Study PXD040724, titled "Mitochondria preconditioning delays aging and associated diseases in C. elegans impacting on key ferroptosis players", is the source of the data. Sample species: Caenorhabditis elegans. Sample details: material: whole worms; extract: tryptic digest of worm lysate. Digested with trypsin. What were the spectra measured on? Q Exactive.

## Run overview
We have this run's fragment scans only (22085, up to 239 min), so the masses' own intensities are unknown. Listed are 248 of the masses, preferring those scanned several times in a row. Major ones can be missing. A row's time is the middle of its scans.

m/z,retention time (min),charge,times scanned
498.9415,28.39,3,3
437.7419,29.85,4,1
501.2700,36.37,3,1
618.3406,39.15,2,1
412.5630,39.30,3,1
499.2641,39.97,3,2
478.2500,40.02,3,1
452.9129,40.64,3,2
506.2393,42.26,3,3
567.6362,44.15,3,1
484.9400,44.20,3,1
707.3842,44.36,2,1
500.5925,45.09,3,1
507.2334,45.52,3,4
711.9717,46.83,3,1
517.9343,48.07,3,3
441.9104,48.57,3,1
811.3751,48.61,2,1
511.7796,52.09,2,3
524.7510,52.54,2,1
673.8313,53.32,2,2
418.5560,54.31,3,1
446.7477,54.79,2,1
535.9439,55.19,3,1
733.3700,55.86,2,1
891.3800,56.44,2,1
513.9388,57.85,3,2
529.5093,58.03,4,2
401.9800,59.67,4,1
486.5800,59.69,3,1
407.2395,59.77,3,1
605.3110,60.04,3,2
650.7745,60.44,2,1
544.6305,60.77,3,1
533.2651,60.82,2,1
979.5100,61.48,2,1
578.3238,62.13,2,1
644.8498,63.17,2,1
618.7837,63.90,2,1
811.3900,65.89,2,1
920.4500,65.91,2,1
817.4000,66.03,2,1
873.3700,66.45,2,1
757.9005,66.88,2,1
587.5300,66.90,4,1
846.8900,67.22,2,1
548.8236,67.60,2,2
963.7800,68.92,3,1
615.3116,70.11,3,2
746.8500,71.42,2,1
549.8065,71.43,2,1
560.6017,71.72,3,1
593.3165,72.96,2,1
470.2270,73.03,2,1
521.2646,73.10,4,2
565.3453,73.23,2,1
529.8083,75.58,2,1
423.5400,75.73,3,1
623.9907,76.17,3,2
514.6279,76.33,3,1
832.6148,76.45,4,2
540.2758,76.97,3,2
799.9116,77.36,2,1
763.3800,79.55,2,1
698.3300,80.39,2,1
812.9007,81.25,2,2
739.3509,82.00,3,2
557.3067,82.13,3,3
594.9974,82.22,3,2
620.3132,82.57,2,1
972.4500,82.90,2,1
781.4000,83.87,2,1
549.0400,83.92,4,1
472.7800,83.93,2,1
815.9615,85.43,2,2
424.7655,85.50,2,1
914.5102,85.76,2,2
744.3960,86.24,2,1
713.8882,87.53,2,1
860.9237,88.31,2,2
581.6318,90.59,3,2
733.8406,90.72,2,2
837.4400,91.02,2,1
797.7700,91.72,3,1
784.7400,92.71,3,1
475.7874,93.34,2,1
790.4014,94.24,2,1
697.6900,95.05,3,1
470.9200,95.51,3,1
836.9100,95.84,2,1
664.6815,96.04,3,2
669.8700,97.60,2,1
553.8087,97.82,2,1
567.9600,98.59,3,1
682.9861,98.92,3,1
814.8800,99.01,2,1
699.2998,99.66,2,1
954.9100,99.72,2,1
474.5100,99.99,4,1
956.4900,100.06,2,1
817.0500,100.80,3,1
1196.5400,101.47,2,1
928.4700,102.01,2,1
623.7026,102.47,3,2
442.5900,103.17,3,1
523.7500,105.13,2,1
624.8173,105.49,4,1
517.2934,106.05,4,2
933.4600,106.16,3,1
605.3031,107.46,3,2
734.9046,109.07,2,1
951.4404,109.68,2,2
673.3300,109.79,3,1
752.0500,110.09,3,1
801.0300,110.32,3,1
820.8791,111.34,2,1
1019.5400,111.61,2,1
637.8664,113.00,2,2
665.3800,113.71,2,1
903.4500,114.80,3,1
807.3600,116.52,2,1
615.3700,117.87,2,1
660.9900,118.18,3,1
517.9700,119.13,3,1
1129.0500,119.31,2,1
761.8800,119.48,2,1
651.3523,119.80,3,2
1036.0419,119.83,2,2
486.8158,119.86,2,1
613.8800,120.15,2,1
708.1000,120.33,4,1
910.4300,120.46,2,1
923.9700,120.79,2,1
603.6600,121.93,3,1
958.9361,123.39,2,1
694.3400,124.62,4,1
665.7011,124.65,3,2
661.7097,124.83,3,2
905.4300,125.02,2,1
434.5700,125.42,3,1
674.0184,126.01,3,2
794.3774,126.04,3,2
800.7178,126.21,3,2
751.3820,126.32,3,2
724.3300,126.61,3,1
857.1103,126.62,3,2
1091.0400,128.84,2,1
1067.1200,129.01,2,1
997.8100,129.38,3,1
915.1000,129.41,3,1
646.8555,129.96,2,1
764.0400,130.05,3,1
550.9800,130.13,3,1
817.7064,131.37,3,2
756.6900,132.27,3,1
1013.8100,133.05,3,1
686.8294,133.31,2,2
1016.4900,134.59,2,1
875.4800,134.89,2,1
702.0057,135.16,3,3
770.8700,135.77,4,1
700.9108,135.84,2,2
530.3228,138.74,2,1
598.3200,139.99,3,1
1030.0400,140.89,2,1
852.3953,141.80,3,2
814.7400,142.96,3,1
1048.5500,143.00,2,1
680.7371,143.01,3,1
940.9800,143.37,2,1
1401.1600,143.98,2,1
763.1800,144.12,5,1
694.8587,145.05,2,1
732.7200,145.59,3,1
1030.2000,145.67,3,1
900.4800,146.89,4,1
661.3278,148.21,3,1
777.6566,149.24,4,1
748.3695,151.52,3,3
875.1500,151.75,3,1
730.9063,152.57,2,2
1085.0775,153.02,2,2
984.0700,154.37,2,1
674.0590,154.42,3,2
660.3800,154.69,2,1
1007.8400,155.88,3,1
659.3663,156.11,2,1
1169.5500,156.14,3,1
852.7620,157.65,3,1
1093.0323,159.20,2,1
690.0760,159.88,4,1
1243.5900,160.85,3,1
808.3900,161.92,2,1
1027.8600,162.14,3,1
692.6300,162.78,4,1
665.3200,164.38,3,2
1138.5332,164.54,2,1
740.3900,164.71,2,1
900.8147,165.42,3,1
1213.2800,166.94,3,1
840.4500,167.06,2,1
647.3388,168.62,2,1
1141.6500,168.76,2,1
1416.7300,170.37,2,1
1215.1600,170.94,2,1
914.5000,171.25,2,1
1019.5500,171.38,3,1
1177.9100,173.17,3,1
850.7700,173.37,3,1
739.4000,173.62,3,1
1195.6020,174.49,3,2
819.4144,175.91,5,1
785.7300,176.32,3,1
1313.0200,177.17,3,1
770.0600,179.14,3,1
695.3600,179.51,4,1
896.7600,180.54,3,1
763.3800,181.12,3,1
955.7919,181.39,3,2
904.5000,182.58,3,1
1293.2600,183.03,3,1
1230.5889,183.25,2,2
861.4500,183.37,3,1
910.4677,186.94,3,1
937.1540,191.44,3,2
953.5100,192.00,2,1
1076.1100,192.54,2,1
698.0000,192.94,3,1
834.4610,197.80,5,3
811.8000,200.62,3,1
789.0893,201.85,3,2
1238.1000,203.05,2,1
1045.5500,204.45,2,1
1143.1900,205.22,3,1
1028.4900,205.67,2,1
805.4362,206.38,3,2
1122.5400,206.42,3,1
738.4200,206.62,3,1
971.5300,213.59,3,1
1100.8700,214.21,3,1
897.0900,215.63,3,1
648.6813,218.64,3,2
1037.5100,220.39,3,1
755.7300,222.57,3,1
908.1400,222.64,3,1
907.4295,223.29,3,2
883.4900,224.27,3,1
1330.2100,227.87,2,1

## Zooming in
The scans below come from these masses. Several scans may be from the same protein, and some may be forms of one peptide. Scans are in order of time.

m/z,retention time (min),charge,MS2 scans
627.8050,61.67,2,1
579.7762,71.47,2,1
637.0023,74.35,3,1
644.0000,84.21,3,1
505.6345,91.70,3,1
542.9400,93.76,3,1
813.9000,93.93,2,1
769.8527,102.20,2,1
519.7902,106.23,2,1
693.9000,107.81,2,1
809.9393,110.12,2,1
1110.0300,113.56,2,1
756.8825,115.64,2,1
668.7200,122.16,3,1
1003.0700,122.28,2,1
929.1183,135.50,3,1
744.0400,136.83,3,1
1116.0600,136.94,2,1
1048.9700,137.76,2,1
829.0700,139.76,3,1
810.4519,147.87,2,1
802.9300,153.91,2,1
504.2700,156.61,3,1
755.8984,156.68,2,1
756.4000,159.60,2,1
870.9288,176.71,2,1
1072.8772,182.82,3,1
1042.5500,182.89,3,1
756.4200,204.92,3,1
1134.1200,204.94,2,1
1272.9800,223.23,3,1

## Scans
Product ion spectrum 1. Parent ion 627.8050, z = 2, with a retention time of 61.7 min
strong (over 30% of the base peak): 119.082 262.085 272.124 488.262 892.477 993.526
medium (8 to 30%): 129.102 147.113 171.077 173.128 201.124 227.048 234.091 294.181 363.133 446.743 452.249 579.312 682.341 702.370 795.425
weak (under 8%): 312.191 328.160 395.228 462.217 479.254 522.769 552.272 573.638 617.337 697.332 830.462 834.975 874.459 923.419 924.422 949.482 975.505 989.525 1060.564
Annotation:
ion	m/z
y1-H2O+	129.10
y1+	147.11
a2+	234.09
b2+	262.09
y2+	294.18
internal TPL	312.19
b3+	363.13
y3+	395.23
y8++	446.74
y4+	452.25
y9-H2O++	488.26
y6+	682.34
y7+	795.43
y8-H2O+	874.46
y8+	892.48
y9+	993.53
Best match: TC(cam)TPLTEGTFK (99%)
Source protein: Protein sleepless (C15H9.9, Q18032)

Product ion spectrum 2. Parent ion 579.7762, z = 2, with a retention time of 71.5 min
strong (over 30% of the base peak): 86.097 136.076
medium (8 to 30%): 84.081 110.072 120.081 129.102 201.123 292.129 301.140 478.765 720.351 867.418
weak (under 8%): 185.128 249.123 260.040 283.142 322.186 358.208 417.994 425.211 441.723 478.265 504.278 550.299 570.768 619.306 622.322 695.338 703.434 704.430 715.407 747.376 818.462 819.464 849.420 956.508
Annotation:
ion	m/z
imm L/I	86.10
imm F	120.08
imm Y	136.08
internal SL	201.12
internal FT	249.12
b3+	292.13
y3-NH3+	358.21
y7-H2O++	425.21
y4+	504.28
precursor-H2O++	570.77
y5+	619.31
y6+	720.35
y7+	867.42
Best match: AGYFTDESLR (90%)
Source protein: GYF domain-containing protein gyf-1 (gyf-1, Q09237)

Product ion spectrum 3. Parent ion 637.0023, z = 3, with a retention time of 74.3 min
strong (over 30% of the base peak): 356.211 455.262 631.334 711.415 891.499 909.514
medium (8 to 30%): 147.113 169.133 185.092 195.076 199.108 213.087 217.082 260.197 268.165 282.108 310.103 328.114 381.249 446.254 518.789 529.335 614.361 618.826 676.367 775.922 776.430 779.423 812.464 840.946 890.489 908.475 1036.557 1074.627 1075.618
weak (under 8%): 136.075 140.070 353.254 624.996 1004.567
Annotation:
ion	m/z
imm Y	136.08
y1+	147.11
b2-NH3+	213.09
y2+	260.20
y9++	518.79
y5+	529.34
precursor-NH3+++	631.33
y14++	775.92
y14++ 13C	776.43
y7+	779.42
y8+	908.48
y9+	1036.56
Best match: QTESLNSIKESYPTALK (90%)
Source protein: ATP synthase F(0) complex subunit B2, mitochondrial (asb-2, Q19126)

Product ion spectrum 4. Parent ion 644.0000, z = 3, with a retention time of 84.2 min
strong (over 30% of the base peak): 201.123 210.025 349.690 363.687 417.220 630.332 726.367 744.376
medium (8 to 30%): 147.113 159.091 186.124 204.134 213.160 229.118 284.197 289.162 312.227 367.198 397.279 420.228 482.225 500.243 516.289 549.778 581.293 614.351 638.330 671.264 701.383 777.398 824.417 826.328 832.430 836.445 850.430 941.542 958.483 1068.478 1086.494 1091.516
Annotation:
ion	m/z
y1+	147.11
b6++	363.69
b7++	420.23
b8++	500.24
b9++	549.78
y6+	614.35
y7+	701.38
b6+	726.37
y8+	832.43
y10+	1091.52
Best match: FRDLGHIC(cam)VMSPAGIEK (90%)
Source protein: Hypoxanthine phosphoribosyltransferase (hprt-1, Q9NF11)
Likely interfering peptide: HTETSDATFNQLVDYGK/3 at m/z 642.63, with y2+ 204.13, y3+ 367.20, y4+ 482.23, y5+ 581.29, b6+ 671.26

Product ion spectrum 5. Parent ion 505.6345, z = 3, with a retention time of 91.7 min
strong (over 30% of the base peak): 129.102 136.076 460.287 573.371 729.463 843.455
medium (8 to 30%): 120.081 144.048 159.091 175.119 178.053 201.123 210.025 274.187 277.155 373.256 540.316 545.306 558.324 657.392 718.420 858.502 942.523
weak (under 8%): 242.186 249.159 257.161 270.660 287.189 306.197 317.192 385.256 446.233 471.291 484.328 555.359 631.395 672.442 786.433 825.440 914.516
Annotation:
ion	m/z
y1+	175.12
internal LS	201.12
b2+	242.19
y2-NH3+	257.16
b5-H2O++	270.66
y2+	274.19
y5++	287.19
y3+	373.26
y4+	460.29
b4+	471.29
b5-H2O+	540.32
y5-H2O+	555.36
b5+	558.32
y5+	573.37
b6+	657.39
y6+	672.44
y7+	729.46
b7+	786.43
b8-H2O+	825.44
b8+	843.46
y8+	858.50
b9+	942.52
Best match: KITQSVEGVLSVVR (99%)
Source protein: Protein sleepless (C15H9.9, Q18032)

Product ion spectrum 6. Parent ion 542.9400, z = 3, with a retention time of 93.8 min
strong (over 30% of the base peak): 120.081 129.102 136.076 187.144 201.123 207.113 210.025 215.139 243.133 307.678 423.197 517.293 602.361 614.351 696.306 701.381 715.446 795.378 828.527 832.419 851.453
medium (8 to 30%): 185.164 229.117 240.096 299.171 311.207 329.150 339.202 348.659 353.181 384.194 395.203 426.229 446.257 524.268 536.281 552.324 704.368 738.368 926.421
Against scan 4, the neutral mass is about 303.18 Da lighter. Recurring here: scan 4's y6+, y7+ and y8+. Moved by the same mass, divided by the ion's charge: that scan's b6+ to 423.20 (b4+ here), b8++ to 348.66 (b6++ here).
Annotation:
ion	m/z
y1-H2O+	129.10
a2+	201.12
internal IE-CO	215.14
b2+	229.12
internal IE	243.13
y6++	307.68
internal PAGI	339.20
b6++	348.66
a4+	395.20
b4+	423.20
y4+	446.26
y5+	517.29
b5+	536.28
y6+	614.35
b6+	696.31
y7+	701.38
b7+	795.38
y8+	832.42
b8+	926.42
Best match: DLGHIC(cam)VMSPAGIEK (99%)
Source protein: Hypoxanthine phosphoribosyltransferase (hprt-1, Q9NF11)

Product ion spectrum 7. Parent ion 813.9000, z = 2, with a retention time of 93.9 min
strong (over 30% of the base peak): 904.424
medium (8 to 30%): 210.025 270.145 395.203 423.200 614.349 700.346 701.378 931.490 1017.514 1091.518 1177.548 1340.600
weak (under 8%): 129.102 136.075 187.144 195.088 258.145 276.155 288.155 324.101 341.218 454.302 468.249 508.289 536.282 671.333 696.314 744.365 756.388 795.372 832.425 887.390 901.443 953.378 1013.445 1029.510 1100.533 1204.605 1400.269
Same neutral mass as scan 6, at another charge and at about the same time. Shared peaks include that scan's b4+, b5+, b6+, b7+, y6+, y7+ and y8+.
Annotation:
ion	m/z
y1-H2O+	129.10
a3+	258.15
y2+	276.16
a4+	395.20
b4+	423.20
a5+	508.29
b5+	536.28
y6+	614.35
y12++	671.33
b6+	696.31
y7+	701.38
y14++	756.39
b7+	795.37
y8+	832.43
y9+	931.49
b9+	1013.45
y10+	1091.52
y11+	1204.61
Best match: DLGHIC(cam)VMSPAGIEK (99%)
Source protein: Hypoxanthine phosphoribosyltransferase (hprt-1, Q9NF11)

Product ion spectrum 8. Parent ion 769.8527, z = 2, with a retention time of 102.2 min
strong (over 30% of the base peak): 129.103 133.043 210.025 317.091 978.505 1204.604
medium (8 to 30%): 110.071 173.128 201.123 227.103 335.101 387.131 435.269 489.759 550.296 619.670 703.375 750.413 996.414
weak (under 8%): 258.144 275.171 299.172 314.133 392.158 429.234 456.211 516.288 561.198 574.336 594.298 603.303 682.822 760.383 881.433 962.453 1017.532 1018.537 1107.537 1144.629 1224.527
Annotation:
ion	m/z
imm C(cam)	133.04
internal TV-CO	173.13
internal TV	201.12
internal PE	227.10
b3-H2O+	317.09
b3+	335.10
internal C(cam)PE	387.13
y3+	435.27
y8++	489.76
y4+	550.30
b5+	561.20
y10-NH3++	594.30
y11++	682.82
y6+	750.41
y8+	978.51
y9+	1107.54
y10+	1204.60
Best match: SSC(cam)PEPMTVDFIR (99%)
Source protein: Hypoxanthine phosphoribosyltransferase (hprt-1, Q9NF11)

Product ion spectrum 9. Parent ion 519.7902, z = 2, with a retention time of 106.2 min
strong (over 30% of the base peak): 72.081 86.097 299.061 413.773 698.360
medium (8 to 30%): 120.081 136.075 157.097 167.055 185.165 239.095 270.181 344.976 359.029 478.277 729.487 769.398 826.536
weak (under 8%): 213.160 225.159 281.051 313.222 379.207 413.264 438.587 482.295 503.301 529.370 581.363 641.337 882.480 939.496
Annotation:
ion	m/z
imm V	72.08
imm L/I	86.10
imm F	120.08
imm Y	136.08
b2+	157.10
b3+	270.18
y3+	379.21
y4+	478.28
y5+	641.34
y6+	698.36
y7+	769.40
y8+	882.48
y9+	939.50
Best match: VGLAGYVFGR (99%)
Source protein: Succinate-semialdehyde dehydrogenase, mitochondrial (alh-7, O02266)
Likely interfering peptide: VIPSIAIVVK/2 at m/z 519.85, with b2+ 213.16, y5+ 529.37, b6+ 581.36, y7+ 729.49, y8+ 826.54

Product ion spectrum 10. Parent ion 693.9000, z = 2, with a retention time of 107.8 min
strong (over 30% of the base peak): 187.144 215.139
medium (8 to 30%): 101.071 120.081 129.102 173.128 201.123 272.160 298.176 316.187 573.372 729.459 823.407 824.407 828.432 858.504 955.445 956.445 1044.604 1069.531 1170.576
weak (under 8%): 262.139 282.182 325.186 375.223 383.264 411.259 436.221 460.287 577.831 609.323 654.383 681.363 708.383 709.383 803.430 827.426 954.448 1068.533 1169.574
Compared with scan 5, the neutral mass is about 128.10 Da lighter. Recurring here: that scan's y4+, y5+, y7+ and y8+.
Annotation:
ion	m/z
imm Q	101.07
internal LS-CO	173.13
a2+	187.14
internal LS	201.12
b2+	215.14
b3-H2O+	325.19
y4+	460.29
y5+	573.37
y11-H2O++	577.83
y7+	729.46
y8+	858.50
y10+	1044.60
Best match: ITQSVEGVLSVVR (99%)
Source protein: Protein sleepless (C15H9.9, Q18032)

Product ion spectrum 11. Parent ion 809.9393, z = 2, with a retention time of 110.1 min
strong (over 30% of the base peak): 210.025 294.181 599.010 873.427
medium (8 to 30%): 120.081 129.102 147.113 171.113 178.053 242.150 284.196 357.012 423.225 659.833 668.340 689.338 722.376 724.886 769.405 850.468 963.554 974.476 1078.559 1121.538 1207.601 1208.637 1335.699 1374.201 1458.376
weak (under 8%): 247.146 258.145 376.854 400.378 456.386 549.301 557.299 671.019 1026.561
Annotation:
ion	m/z
imm F	120.08
y1-H2O+	129.10
y1+	147.11
b2+	171.11
internal IQ	242.15
internal KE	258.15
b3+	284.20
y2+	294.18
y3+	423.23
b10++	549.30
y11-NH3++	659.83
y11++	668.34
y6+	722.38
y12++	724.89
b7+	769.41
y7+	850.47
y8+	963.55
b9+	1026.56
y9+	1078.56
y10+	1207.60
y11+	1335.70
Best match: GLIQEDLKEAVEFK (99%)
Source protein: ATP synthase F(0) complex subunit B2, mitochondrial (asb-2, Q19126)
Likely interfering peptide: ISLDAFTPSPGMQTR/2 at m/z 810.91, with y6+ 689.34, y8+ 873.43, y9+ 974.48, y10+ 1121.54

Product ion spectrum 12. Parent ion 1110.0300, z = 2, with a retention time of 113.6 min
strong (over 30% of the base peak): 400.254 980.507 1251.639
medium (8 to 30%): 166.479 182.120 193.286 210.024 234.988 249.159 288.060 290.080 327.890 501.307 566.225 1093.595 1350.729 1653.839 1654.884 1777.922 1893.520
Annotation:
ion	m/z
a2+	249.16
internal C(cam)E	290.08
y4+	400.25
y5+	501.31
b4+	566.23
y10+	980.51
y11+	1093.60
y13+	1251.64
y14+	1350.73
y17+	1653.84
Best match: YLC(cam)ESTDVSAISFTGSTPVGK (90%)
Source protein: Succinate-semialdehyde dehydrogenase, mitochondrial (alh-7, O02266)

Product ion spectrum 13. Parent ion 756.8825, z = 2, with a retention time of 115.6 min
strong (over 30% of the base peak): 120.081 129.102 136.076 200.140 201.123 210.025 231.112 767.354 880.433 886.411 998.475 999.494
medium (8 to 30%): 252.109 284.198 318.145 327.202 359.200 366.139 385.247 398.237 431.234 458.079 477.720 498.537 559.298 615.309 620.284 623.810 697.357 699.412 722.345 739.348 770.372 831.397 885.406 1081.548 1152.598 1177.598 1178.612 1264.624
Annotation:
ion	m/z
imm F	120.08
y1-H2O+	129.10
y2-NH3+	201.12
b2-H2O+	231.11
b3-H2O+	318.15
b6-H2O+	615.31
y6+	620.28
y12-H2O++	623.81
y7+	767.35
y8+	880.43
y11+	1177.60
y12+	1264.62
Best match: FTSPSILFTDADAK (90%)
Source protein: Large ribosomal subunit protein uL3m (mrps-18C, P49404)

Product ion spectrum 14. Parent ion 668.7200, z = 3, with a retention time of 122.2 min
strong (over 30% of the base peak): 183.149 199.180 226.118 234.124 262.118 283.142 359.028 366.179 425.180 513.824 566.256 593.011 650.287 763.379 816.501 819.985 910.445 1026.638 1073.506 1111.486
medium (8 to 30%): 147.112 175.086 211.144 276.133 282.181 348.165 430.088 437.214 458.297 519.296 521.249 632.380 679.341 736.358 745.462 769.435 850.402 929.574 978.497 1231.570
Annotation:
ion	m/z
y1+	147.11
internal PIA	282.18
b3-H2O+	348.17
b3+	366.18
b4+	437.21
y9++	513.82
y4+	519.30
b5+	566.26
y5+	632.38
b6+	679.34
b7+	736.36
y6+	745.46
y7+	816.50
y15++	819.99
b8+	850.40
y8+	929.57
b9+	978.50
y9+	1026.64
Best match: DIHAEIGNKPIALLC(cam)VLK (90%)
Source protein: Hypoxanthine phosphoribosyltransferase (hprt-1, Q9NF11)
Likely interfering peptide: NFYFLEMNTR/2 at m/z 667.81, with b2+ 262.12, b3+ 425.18, y4+ 521.25, y6+ 763.38, y7+ 910.45, y8+ 1073.51

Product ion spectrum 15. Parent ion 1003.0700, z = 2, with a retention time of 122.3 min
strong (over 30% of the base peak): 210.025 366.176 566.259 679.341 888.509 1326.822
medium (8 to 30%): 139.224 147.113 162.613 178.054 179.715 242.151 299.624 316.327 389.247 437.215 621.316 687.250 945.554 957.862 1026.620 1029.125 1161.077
Annotation:
ion	m/z
y1+	147.11
b3+	366.18
b4+	437.22
b5+	566.26
b6+	679.34
y16++	888.51
Best match: DIHAEIGNKPIALLC(cam)VLK with an M+1 precursor (90%)
Source protein: Hypoxanthine phosphoribosyltransferase (hprt-1, Q9NF11)

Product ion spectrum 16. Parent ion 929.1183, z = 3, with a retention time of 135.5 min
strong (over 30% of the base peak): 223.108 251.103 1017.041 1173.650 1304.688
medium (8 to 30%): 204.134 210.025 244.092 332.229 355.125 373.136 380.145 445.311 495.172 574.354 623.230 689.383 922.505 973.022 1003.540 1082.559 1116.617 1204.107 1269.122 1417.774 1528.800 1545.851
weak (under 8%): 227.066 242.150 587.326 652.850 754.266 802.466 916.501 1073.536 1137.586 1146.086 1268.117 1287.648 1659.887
Annotation:
ion	m/z
y2+	204.13
a2+	223.11
internal QI	242.15
internal DQ	244.09
b2+	251.10
y3+	332.23
internal EDQ-H2O	355.13
internal EDQ	373.14
b3+	380.15
y4+	445.31
b4+	495.17
y5+	574.35
y11++	587.33
b5+	623.23
y12++	652.85
y6+	689.38
b6+	754.27
y7+	802.47
y8+	916.50
y17++	922.51
y18++	973.02
y9+	1003.54
y20-NH3++	1073.54
y10+	1116.62
y21-NH3++	1137.59
y21++	1146.09
y11+	1173.65
y23++	1268.12
y12-NH3+	1287.65
y12+	1304.69
y13+	1417.77
y14-NH3+	1528.80
Best match: SYEDQMSTGQIQIMGLSNLDELKGK (99%)
Source protein: Hypoxanthine phosphoribosyltransferase (hprt-1, Q9NF11)

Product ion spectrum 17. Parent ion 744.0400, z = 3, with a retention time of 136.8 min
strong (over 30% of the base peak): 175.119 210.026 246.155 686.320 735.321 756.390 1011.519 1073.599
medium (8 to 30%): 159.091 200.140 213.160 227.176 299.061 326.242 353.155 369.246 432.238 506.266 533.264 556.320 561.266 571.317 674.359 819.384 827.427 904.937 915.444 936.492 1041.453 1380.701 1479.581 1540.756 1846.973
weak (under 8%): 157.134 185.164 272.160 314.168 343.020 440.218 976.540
Annotation:
ion	m/z
y1+	175.12
y2+	246.16
y10++	506.27
y5+	571.32
y7+	756.39
y8+	827.43
y10+	1011.52
y15+	1540.76
Best match: LGC(cam)FLVTEDALPSAGQPLDAR (90%)
Source protein: Large ribosomal subunit protein uL3m (mrps-18C, P49404)

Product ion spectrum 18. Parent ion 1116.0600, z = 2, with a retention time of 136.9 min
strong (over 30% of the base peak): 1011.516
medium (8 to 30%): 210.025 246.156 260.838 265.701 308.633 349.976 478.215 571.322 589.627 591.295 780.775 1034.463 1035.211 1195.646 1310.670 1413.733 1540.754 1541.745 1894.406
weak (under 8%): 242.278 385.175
Annotation:
ion	m/z
y2+	246.16
b4+	478.22
y5+	571.32
b5+	591.30
y10+	1011.52
y12+	1195.65
y13+	1310.67
y15+	1540.75
y15+ 13C	1541.75
Best match: LGC(cam)FLVTEDALPSAGQPLDAR with an M+1 precursor (90%)
Source protein: Large ribosomal subunit protein uL3m (mrps-18C, P49404)

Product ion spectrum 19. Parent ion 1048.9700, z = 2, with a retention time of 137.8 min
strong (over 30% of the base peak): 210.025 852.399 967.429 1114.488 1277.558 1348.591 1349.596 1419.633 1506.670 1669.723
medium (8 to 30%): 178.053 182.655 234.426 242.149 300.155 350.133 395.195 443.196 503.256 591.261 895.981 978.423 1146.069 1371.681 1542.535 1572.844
Annotation:
ion	m/z
internal IQ	242.15
b3+	300.16
y5+	503.26
y7+	852.40
y8+	967.43
y9+	1114.49
y10+	1277.56
y11+	1348.59
y11+ 13C	1349.60
y12+	1419.63
y13+	1506.67
y14+	1669.72
Best match: GEIQYSAAYFDWYAGEAR (99%)
Source protein: Succinate-semialdehyde dehydrogenase, mitochondrial (alh-7, O02266)

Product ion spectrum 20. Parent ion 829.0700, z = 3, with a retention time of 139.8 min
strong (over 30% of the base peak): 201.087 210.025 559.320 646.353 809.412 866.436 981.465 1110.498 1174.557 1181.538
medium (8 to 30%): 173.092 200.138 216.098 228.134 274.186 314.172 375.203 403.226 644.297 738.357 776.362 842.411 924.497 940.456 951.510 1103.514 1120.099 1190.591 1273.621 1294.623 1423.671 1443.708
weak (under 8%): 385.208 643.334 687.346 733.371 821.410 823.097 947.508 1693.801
Annotation: no assignments
Best match: no reliable match

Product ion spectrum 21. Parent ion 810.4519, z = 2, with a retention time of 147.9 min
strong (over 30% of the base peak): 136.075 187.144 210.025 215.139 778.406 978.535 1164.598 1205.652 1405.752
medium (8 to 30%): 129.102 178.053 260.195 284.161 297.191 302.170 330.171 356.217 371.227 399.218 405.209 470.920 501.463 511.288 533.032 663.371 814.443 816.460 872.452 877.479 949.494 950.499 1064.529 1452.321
Annotation:
ion	m/z
y1-H2O+	129.10
a2+	187.14
b2+	215.14
y2+	260.20
b3-H2O+	284.16
b3+	302.17
y3-NH3+	371.23
b6-H2O+	511.29
y5+	663.37
y6+	778.41
y7+	877.48
y8+	978.54
y11+	1205.65
y13+	1405.75
Best match: TISIGGITVDFQQIK (99%)
Source protein: UDP-glucuronosyltransferase (ugt-26, H2KYQ0)

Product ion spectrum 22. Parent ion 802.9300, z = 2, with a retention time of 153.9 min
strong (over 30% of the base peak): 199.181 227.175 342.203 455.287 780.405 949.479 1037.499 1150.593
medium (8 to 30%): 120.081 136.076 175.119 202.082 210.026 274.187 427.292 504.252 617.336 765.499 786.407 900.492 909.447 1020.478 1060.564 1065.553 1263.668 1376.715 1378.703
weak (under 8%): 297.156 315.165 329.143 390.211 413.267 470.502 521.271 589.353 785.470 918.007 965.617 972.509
Annotation:
ion	m/z
imm Y	136.08
y1+	175.12
a2+	199.18
b2+	227.18
b3+	342.20
y3+	390.21
a4+	427.29
b4+	455.29
y4+	504.25
y5+	617.34
y6+	780.41
y7+	909.45
y8-NH3+	1020.48
y8+	1037.50
y9+	1150.59
y10+	1263.67
y11+	1378.70
Best match: LIDIIQEYLNQSR (90%)
Source protein: SS18 N-terminal domain-containing protein (CELE_ZK973.9, Q9N4L9)

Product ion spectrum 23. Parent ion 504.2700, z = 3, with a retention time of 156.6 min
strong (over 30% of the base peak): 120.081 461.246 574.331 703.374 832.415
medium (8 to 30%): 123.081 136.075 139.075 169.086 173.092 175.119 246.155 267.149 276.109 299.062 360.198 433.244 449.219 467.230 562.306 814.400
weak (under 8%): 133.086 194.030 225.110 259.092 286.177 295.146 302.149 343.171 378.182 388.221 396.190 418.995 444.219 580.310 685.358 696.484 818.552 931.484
Annotation:
ion	m/z
imm F	120.08
internal TA	173.09
y1+	175.12
y2+	246.16
internal EE	259.09
a2+	267.15
internal TAL	286.18
b2+	295.15
y3-NH3+	343.17
y3+	360.20
b3-H2O+	378.18
b3+	396.19
internal FTAL	433.24
y4-NH3+	444.22
b4-H2O+	449.22
y4+	461.25
b4+	467.23
b5-H2O+	562.31
y5+	574.33
b5+	580.31
y6-H2O+	685.36
y6+	703.37
y7-H2O+	814.40
y7+	832.42
y8+	931.48
Best match: FFTALVEELTNAR (99%)
Source protein: Hypoxanthine phosphoribosyltransferase (hprt-1, Q9NF11)

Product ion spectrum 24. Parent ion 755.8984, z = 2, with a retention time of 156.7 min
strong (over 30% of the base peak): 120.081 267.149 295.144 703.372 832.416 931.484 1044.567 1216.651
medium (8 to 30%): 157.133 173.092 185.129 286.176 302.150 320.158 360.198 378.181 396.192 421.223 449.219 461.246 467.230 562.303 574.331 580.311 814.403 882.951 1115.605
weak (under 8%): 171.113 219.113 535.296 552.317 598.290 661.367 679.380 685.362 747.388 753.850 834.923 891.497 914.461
The same neutral mass as scan 23, in a different charge state and at about the same time. Recurring here: that scan's b4+, b5+, y3+, y4+, y5+, y6+, y7+ and y8+.
Annotation:
ion	m/z
imm F	120.08
internal AL-CO	157.13
internal TA	173.09
internal AL	185.13
a2+	267.15
internal TAL	286.18
b2+	295.14
internal FTA-H2O	302.15
internal FTA	320.16
y3+	360.20
b3-H2O+	378.18
b3+	396.19
b4-H2O+	449.22
y4+	461.25
b4+	467.23
a5+	552.32
b5-H2O+	562.30
y5+	574.33
b5+	580.31
b6-H2O+	661.37
b6+	679.38
y6-H2O+	685.36
y6+	703.37
precursor-NH3++	747.39
y7-H2O+	814.40
y7+	832.42
y8-NH3+	914.46
y8+	931.48
y9+	1044.57
y10+	1115.61
y11+	1216.65
Best match: FFTALVEELTNAR (99%)
Source protein: Hypoxanthine phosphoribosyltransferase (hprt-1, Q9NF11)

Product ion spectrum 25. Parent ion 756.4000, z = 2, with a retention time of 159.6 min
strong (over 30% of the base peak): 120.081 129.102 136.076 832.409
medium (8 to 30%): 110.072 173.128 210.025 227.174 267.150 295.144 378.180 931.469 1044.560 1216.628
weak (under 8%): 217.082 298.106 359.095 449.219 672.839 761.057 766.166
Annotation:
ion	m/z
imm F	120.08
a2+	267.15
b2+	295.14
b3-H2O+	378.18
b4-H2O+	449.22
y7+	832.41
y8+	931.47
y9+	1044.56
Best match: FFTALVEELTNAR with an M+1 precursor (90%)
Source protein: Hypoxanthine phosphoribosyltransferase (hprt-1, Q9NF11)

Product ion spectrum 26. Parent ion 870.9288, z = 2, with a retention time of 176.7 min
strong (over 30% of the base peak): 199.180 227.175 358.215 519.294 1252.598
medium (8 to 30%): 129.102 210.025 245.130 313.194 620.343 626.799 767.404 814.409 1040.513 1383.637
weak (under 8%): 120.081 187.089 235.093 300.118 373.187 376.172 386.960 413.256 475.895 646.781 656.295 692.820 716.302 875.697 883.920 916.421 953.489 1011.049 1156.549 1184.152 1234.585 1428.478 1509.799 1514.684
Annotation:
ion	m/z
imm F	120.08
y1-H2O+	129.10
a2+	199.18
b2+	227.18
internal LM	245.13
internal PDS	300.12
b3+	358.22
internal PFQ	373.19
internal LMM	376.17
y4+	519.29
y5+	620.34
y10++	626.80
y6+	767.40
y7+	953.49
y8+	1040.51
y10-H2O+	1234.59
y10+	1252.60
y11+	1383.64
y12+	1514.68
Best match: LLMMPDSWFTPFQK (99%)
Source protein: ATP synthase F(0) complex subunit B2, mitochondrial (asb-2, Q19126)

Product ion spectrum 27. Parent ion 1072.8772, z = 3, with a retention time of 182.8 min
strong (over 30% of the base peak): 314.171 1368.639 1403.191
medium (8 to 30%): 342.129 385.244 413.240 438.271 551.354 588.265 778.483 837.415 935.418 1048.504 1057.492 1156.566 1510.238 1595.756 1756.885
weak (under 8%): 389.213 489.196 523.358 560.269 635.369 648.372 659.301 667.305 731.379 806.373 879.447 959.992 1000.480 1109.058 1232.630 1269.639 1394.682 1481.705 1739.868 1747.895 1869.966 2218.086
Annotation:
ion	m/z
b3+	314.17
internal PED	342.13
a4+	385.24
y3+	389.21
b4+	413.24
internal PEDF	489.20
internal PEDFV	588.27
internal PEDFVA	659.30
y5+	667.31
y7+	837.42
b9+	1000.48
y9+	1057.49
b20++	1109.06
y10+	1156.57
y11+	1269.64
y15-NH3+	1739.87
y15+	1756.89
y16+	1869.97
Best match: VVDVPEDFVAFEIPDKFIVGYGLDYNQK (90%)
Source protein: Hypoxanthine phosphoribosyltransferase (hprt-1, Q9NF11)
Likely interfering peptide: AGVPLINIPFMFDQNLNSR/2 at m/z 1073.56, with b5+ 438.27, b6+ 551.35, y6+ 731.38, b8+ 778.48, y11+ 1368.64, y13+ 1595.76

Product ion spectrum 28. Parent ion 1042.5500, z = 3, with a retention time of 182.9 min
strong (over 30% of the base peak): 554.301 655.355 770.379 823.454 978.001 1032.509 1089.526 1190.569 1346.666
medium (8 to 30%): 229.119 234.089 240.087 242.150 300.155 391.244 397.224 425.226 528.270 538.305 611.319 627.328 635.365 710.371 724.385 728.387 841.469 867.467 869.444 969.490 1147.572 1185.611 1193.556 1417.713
Annotation: no assignments
Best match: unassigned

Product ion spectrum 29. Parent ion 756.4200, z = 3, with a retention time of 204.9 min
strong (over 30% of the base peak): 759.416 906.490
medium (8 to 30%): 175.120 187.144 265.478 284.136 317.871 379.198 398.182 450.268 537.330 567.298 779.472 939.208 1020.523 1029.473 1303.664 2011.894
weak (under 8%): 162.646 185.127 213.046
Annotation:
ion	m/z
y1+	175.12
b4-H2O+	379.20
internal PWN	398.18
y7+	759.42
b8+	779.47
y8+	906.49
y9+	1020.52
y11+	1303.66
Best match: EPIGVVALIAPWNFPTAMIAR with an M+1 precursor (90%)
Source protein: Succinate-semialdehyde dehydrogenase, mitochondrial (alh-7, O02266)

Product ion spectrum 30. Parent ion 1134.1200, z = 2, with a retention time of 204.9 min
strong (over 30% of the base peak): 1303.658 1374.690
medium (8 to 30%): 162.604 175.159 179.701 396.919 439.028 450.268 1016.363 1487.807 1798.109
Annotation:
ion	m/z
y11+	1303.66
y12+	1374.69
y13+	1487.81
Best match: EPIGVVALIAPWNFPTAMIAR with an M+1 precursor (60%) / none of these (40%)
Source protein: Succinate-semialdehyde dehydrogenase, mitochondrial (alh-7, O02266), if the peptide is right

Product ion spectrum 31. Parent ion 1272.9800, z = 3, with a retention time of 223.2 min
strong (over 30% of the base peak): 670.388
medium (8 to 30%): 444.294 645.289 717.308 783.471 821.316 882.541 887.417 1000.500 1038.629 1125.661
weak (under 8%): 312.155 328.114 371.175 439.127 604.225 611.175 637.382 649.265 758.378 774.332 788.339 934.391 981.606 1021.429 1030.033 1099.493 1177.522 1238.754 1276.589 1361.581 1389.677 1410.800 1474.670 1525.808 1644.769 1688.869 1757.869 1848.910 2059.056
Annotation:
ion	m/z
internal PVD	312.16
internal PDD	328.11
internal PIC(cam)	371.18
internal C(cam)YD	439.13
y4+	444.29
internal PDDFE	604.23
internal PVDAFD	645.29
internal PIC(cam)YD	649.27
y6+	670.39
internal PDDFEL	717.31
b7+	758.38
y7+	783.47
y8+	882.54
b8+	887.42
y9+	981.61
b9+	1000.50
y19++	1030.03
y10+	1038.63
y11+	1125.66
y12+	1238.75
y14+	1410.80
y15+	1525.81
b15+	1644.77
y16+	1688.87
b16+	1757.87
y17+	1848.91
y19+	2059.06
Best match: AVIPDDFELPVDAFDIPIC(cam)YDGDLSGVVIPEGLVR with an M+1 precursor (99%)
Source protein: Hypoxanthine phosphoribosyltransferase (hprt-1, Q9NF11)

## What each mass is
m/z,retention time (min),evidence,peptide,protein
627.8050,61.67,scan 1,TC(cam)TPLTEGTFK,C15H9.9
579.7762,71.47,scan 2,AGYFTDESLR,gyf-1
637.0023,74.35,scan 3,QTESLNSIKESYPTALK,asb-2
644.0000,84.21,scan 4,FRDLGHIC(cam)VMSPAGIEK,hprt-1
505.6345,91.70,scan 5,KITQSVEGVLSVVR,C15H9.9
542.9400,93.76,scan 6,DLGHIC(cam)VMSPAGIEK,hprt-1
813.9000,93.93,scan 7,DLGHIC(cam)VMSPAGIEK,hprt-1
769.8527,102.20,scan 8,SSC(cam)PEPMTVDFIR,hprt-1
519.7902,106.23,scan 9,VGLAGYVFGR,alh-7
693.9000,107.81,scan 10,ITQSVEGVLSVVR,C15H9.9
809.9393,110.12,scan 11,GLIQEDLKEAVEFK,asb-2
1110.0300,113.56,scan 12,YLC(cam)ESTDVSAISFTGSTPVGK,alh-7
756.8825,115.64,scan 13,FTSPSILFTDADAK,mrps-18C
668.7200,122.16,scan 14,DIHAEIGNKPIALLC(cam)VLK,hprt-1
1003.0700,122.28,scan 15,DIHAEIGNKPIALLC(cam)VLK with an M+1 precursor,hprt-1
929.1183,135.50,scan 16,SYEDQMSTGQIQIMGLSNLDELKGK,hprt-1
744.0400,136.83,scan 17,LGC(cam)FLVTEDALPSAGQPLDAR,mrps-18C
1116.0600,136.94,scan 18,LGC(cam)FLVTEDALPSAGQPLDAR with an M+1 precursor,mrps-18C
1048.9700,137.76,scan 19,GEIQYSAAYFDWYAGEAR,alh-7
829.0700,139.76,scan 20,unassigned,-
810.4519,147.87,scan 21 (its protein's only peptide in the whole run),TISIGGITVDFQQIK,ugt-26 (rests on one peptide)
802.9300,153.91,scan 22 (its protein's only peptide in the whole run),LIDIIQEYLNQSR,SS18 N-terminal domain-containing protein (Q9N4L9) (rests on one peptide)
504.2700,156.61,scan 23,FFTALVEELTNAR,hprt-1
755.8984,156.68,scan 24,FFTALVEELTNAR,hprt-1
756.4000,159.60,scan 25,FFTALVEELTNAR with an M+1 precursor,hprt-1
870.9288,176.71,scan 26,LLMMPDSWFTPFQK,asb-2
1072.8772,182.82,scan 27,VVDVPEDFVAFEIPDKFIVGYGLDYNQK,hprt-1
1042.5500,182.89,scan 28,unassigned,-
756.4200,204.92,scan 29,EPIGVVALIAPWNFPTAMIAR with an M+1 precursor,alh-7
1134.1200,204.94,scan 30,EPIGVVALIAPWNFPTAMIAR with an M+1 precursor (uncertain),"alh-7, if the peptide is right"
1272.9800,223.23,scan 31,AVIPDDFELPVDAFDIPIC(cam)YDGDLSGVVIPEGLVR with an M+1 precursor,hprt-1

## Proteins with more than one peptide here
- Scans 1, 5 and 10: 3 peptides of Protein sleepless (C15H9.9, Q18032). These scans cover residues 47-57 and 66-79 of its 137 residues.
- Scans 3, 11 and 26: 3 peptides of ATP synthase F(0) complex subunit B2, mitochondrial (asb-2, Q19126). These scans cover residues 109-122, 190-203 and 209-225 of its 305 residues.
- Scans 4, 6, 7, 8, 14, 15, 16, 23, 24, 25, 27 and 31: 8 peptides of Hypoxanthine phosphoribosyltransferase (hprt-1, Q9NF11). These scans cover residues 6-40, 49-66, 71-96, 99-123 and 166-210 of its 214 residues.
- Scans 9, 12, 19 and 29: 4 peptides of Succinate-semialdehyde dehydrogenase, mitochondrial (alh-7, O02266). These scans cover residues 115-132, 153-173, 230-250 and 423-432 of its 493 residues. Scan 30 may belong here too.
- Scans 13, 17 and 18: 2 peptides of Large ribosomal subunit protein uL3m (mrps-18C, P49404). These scans cover residues 196-216 and 373-386 of its 403 residues.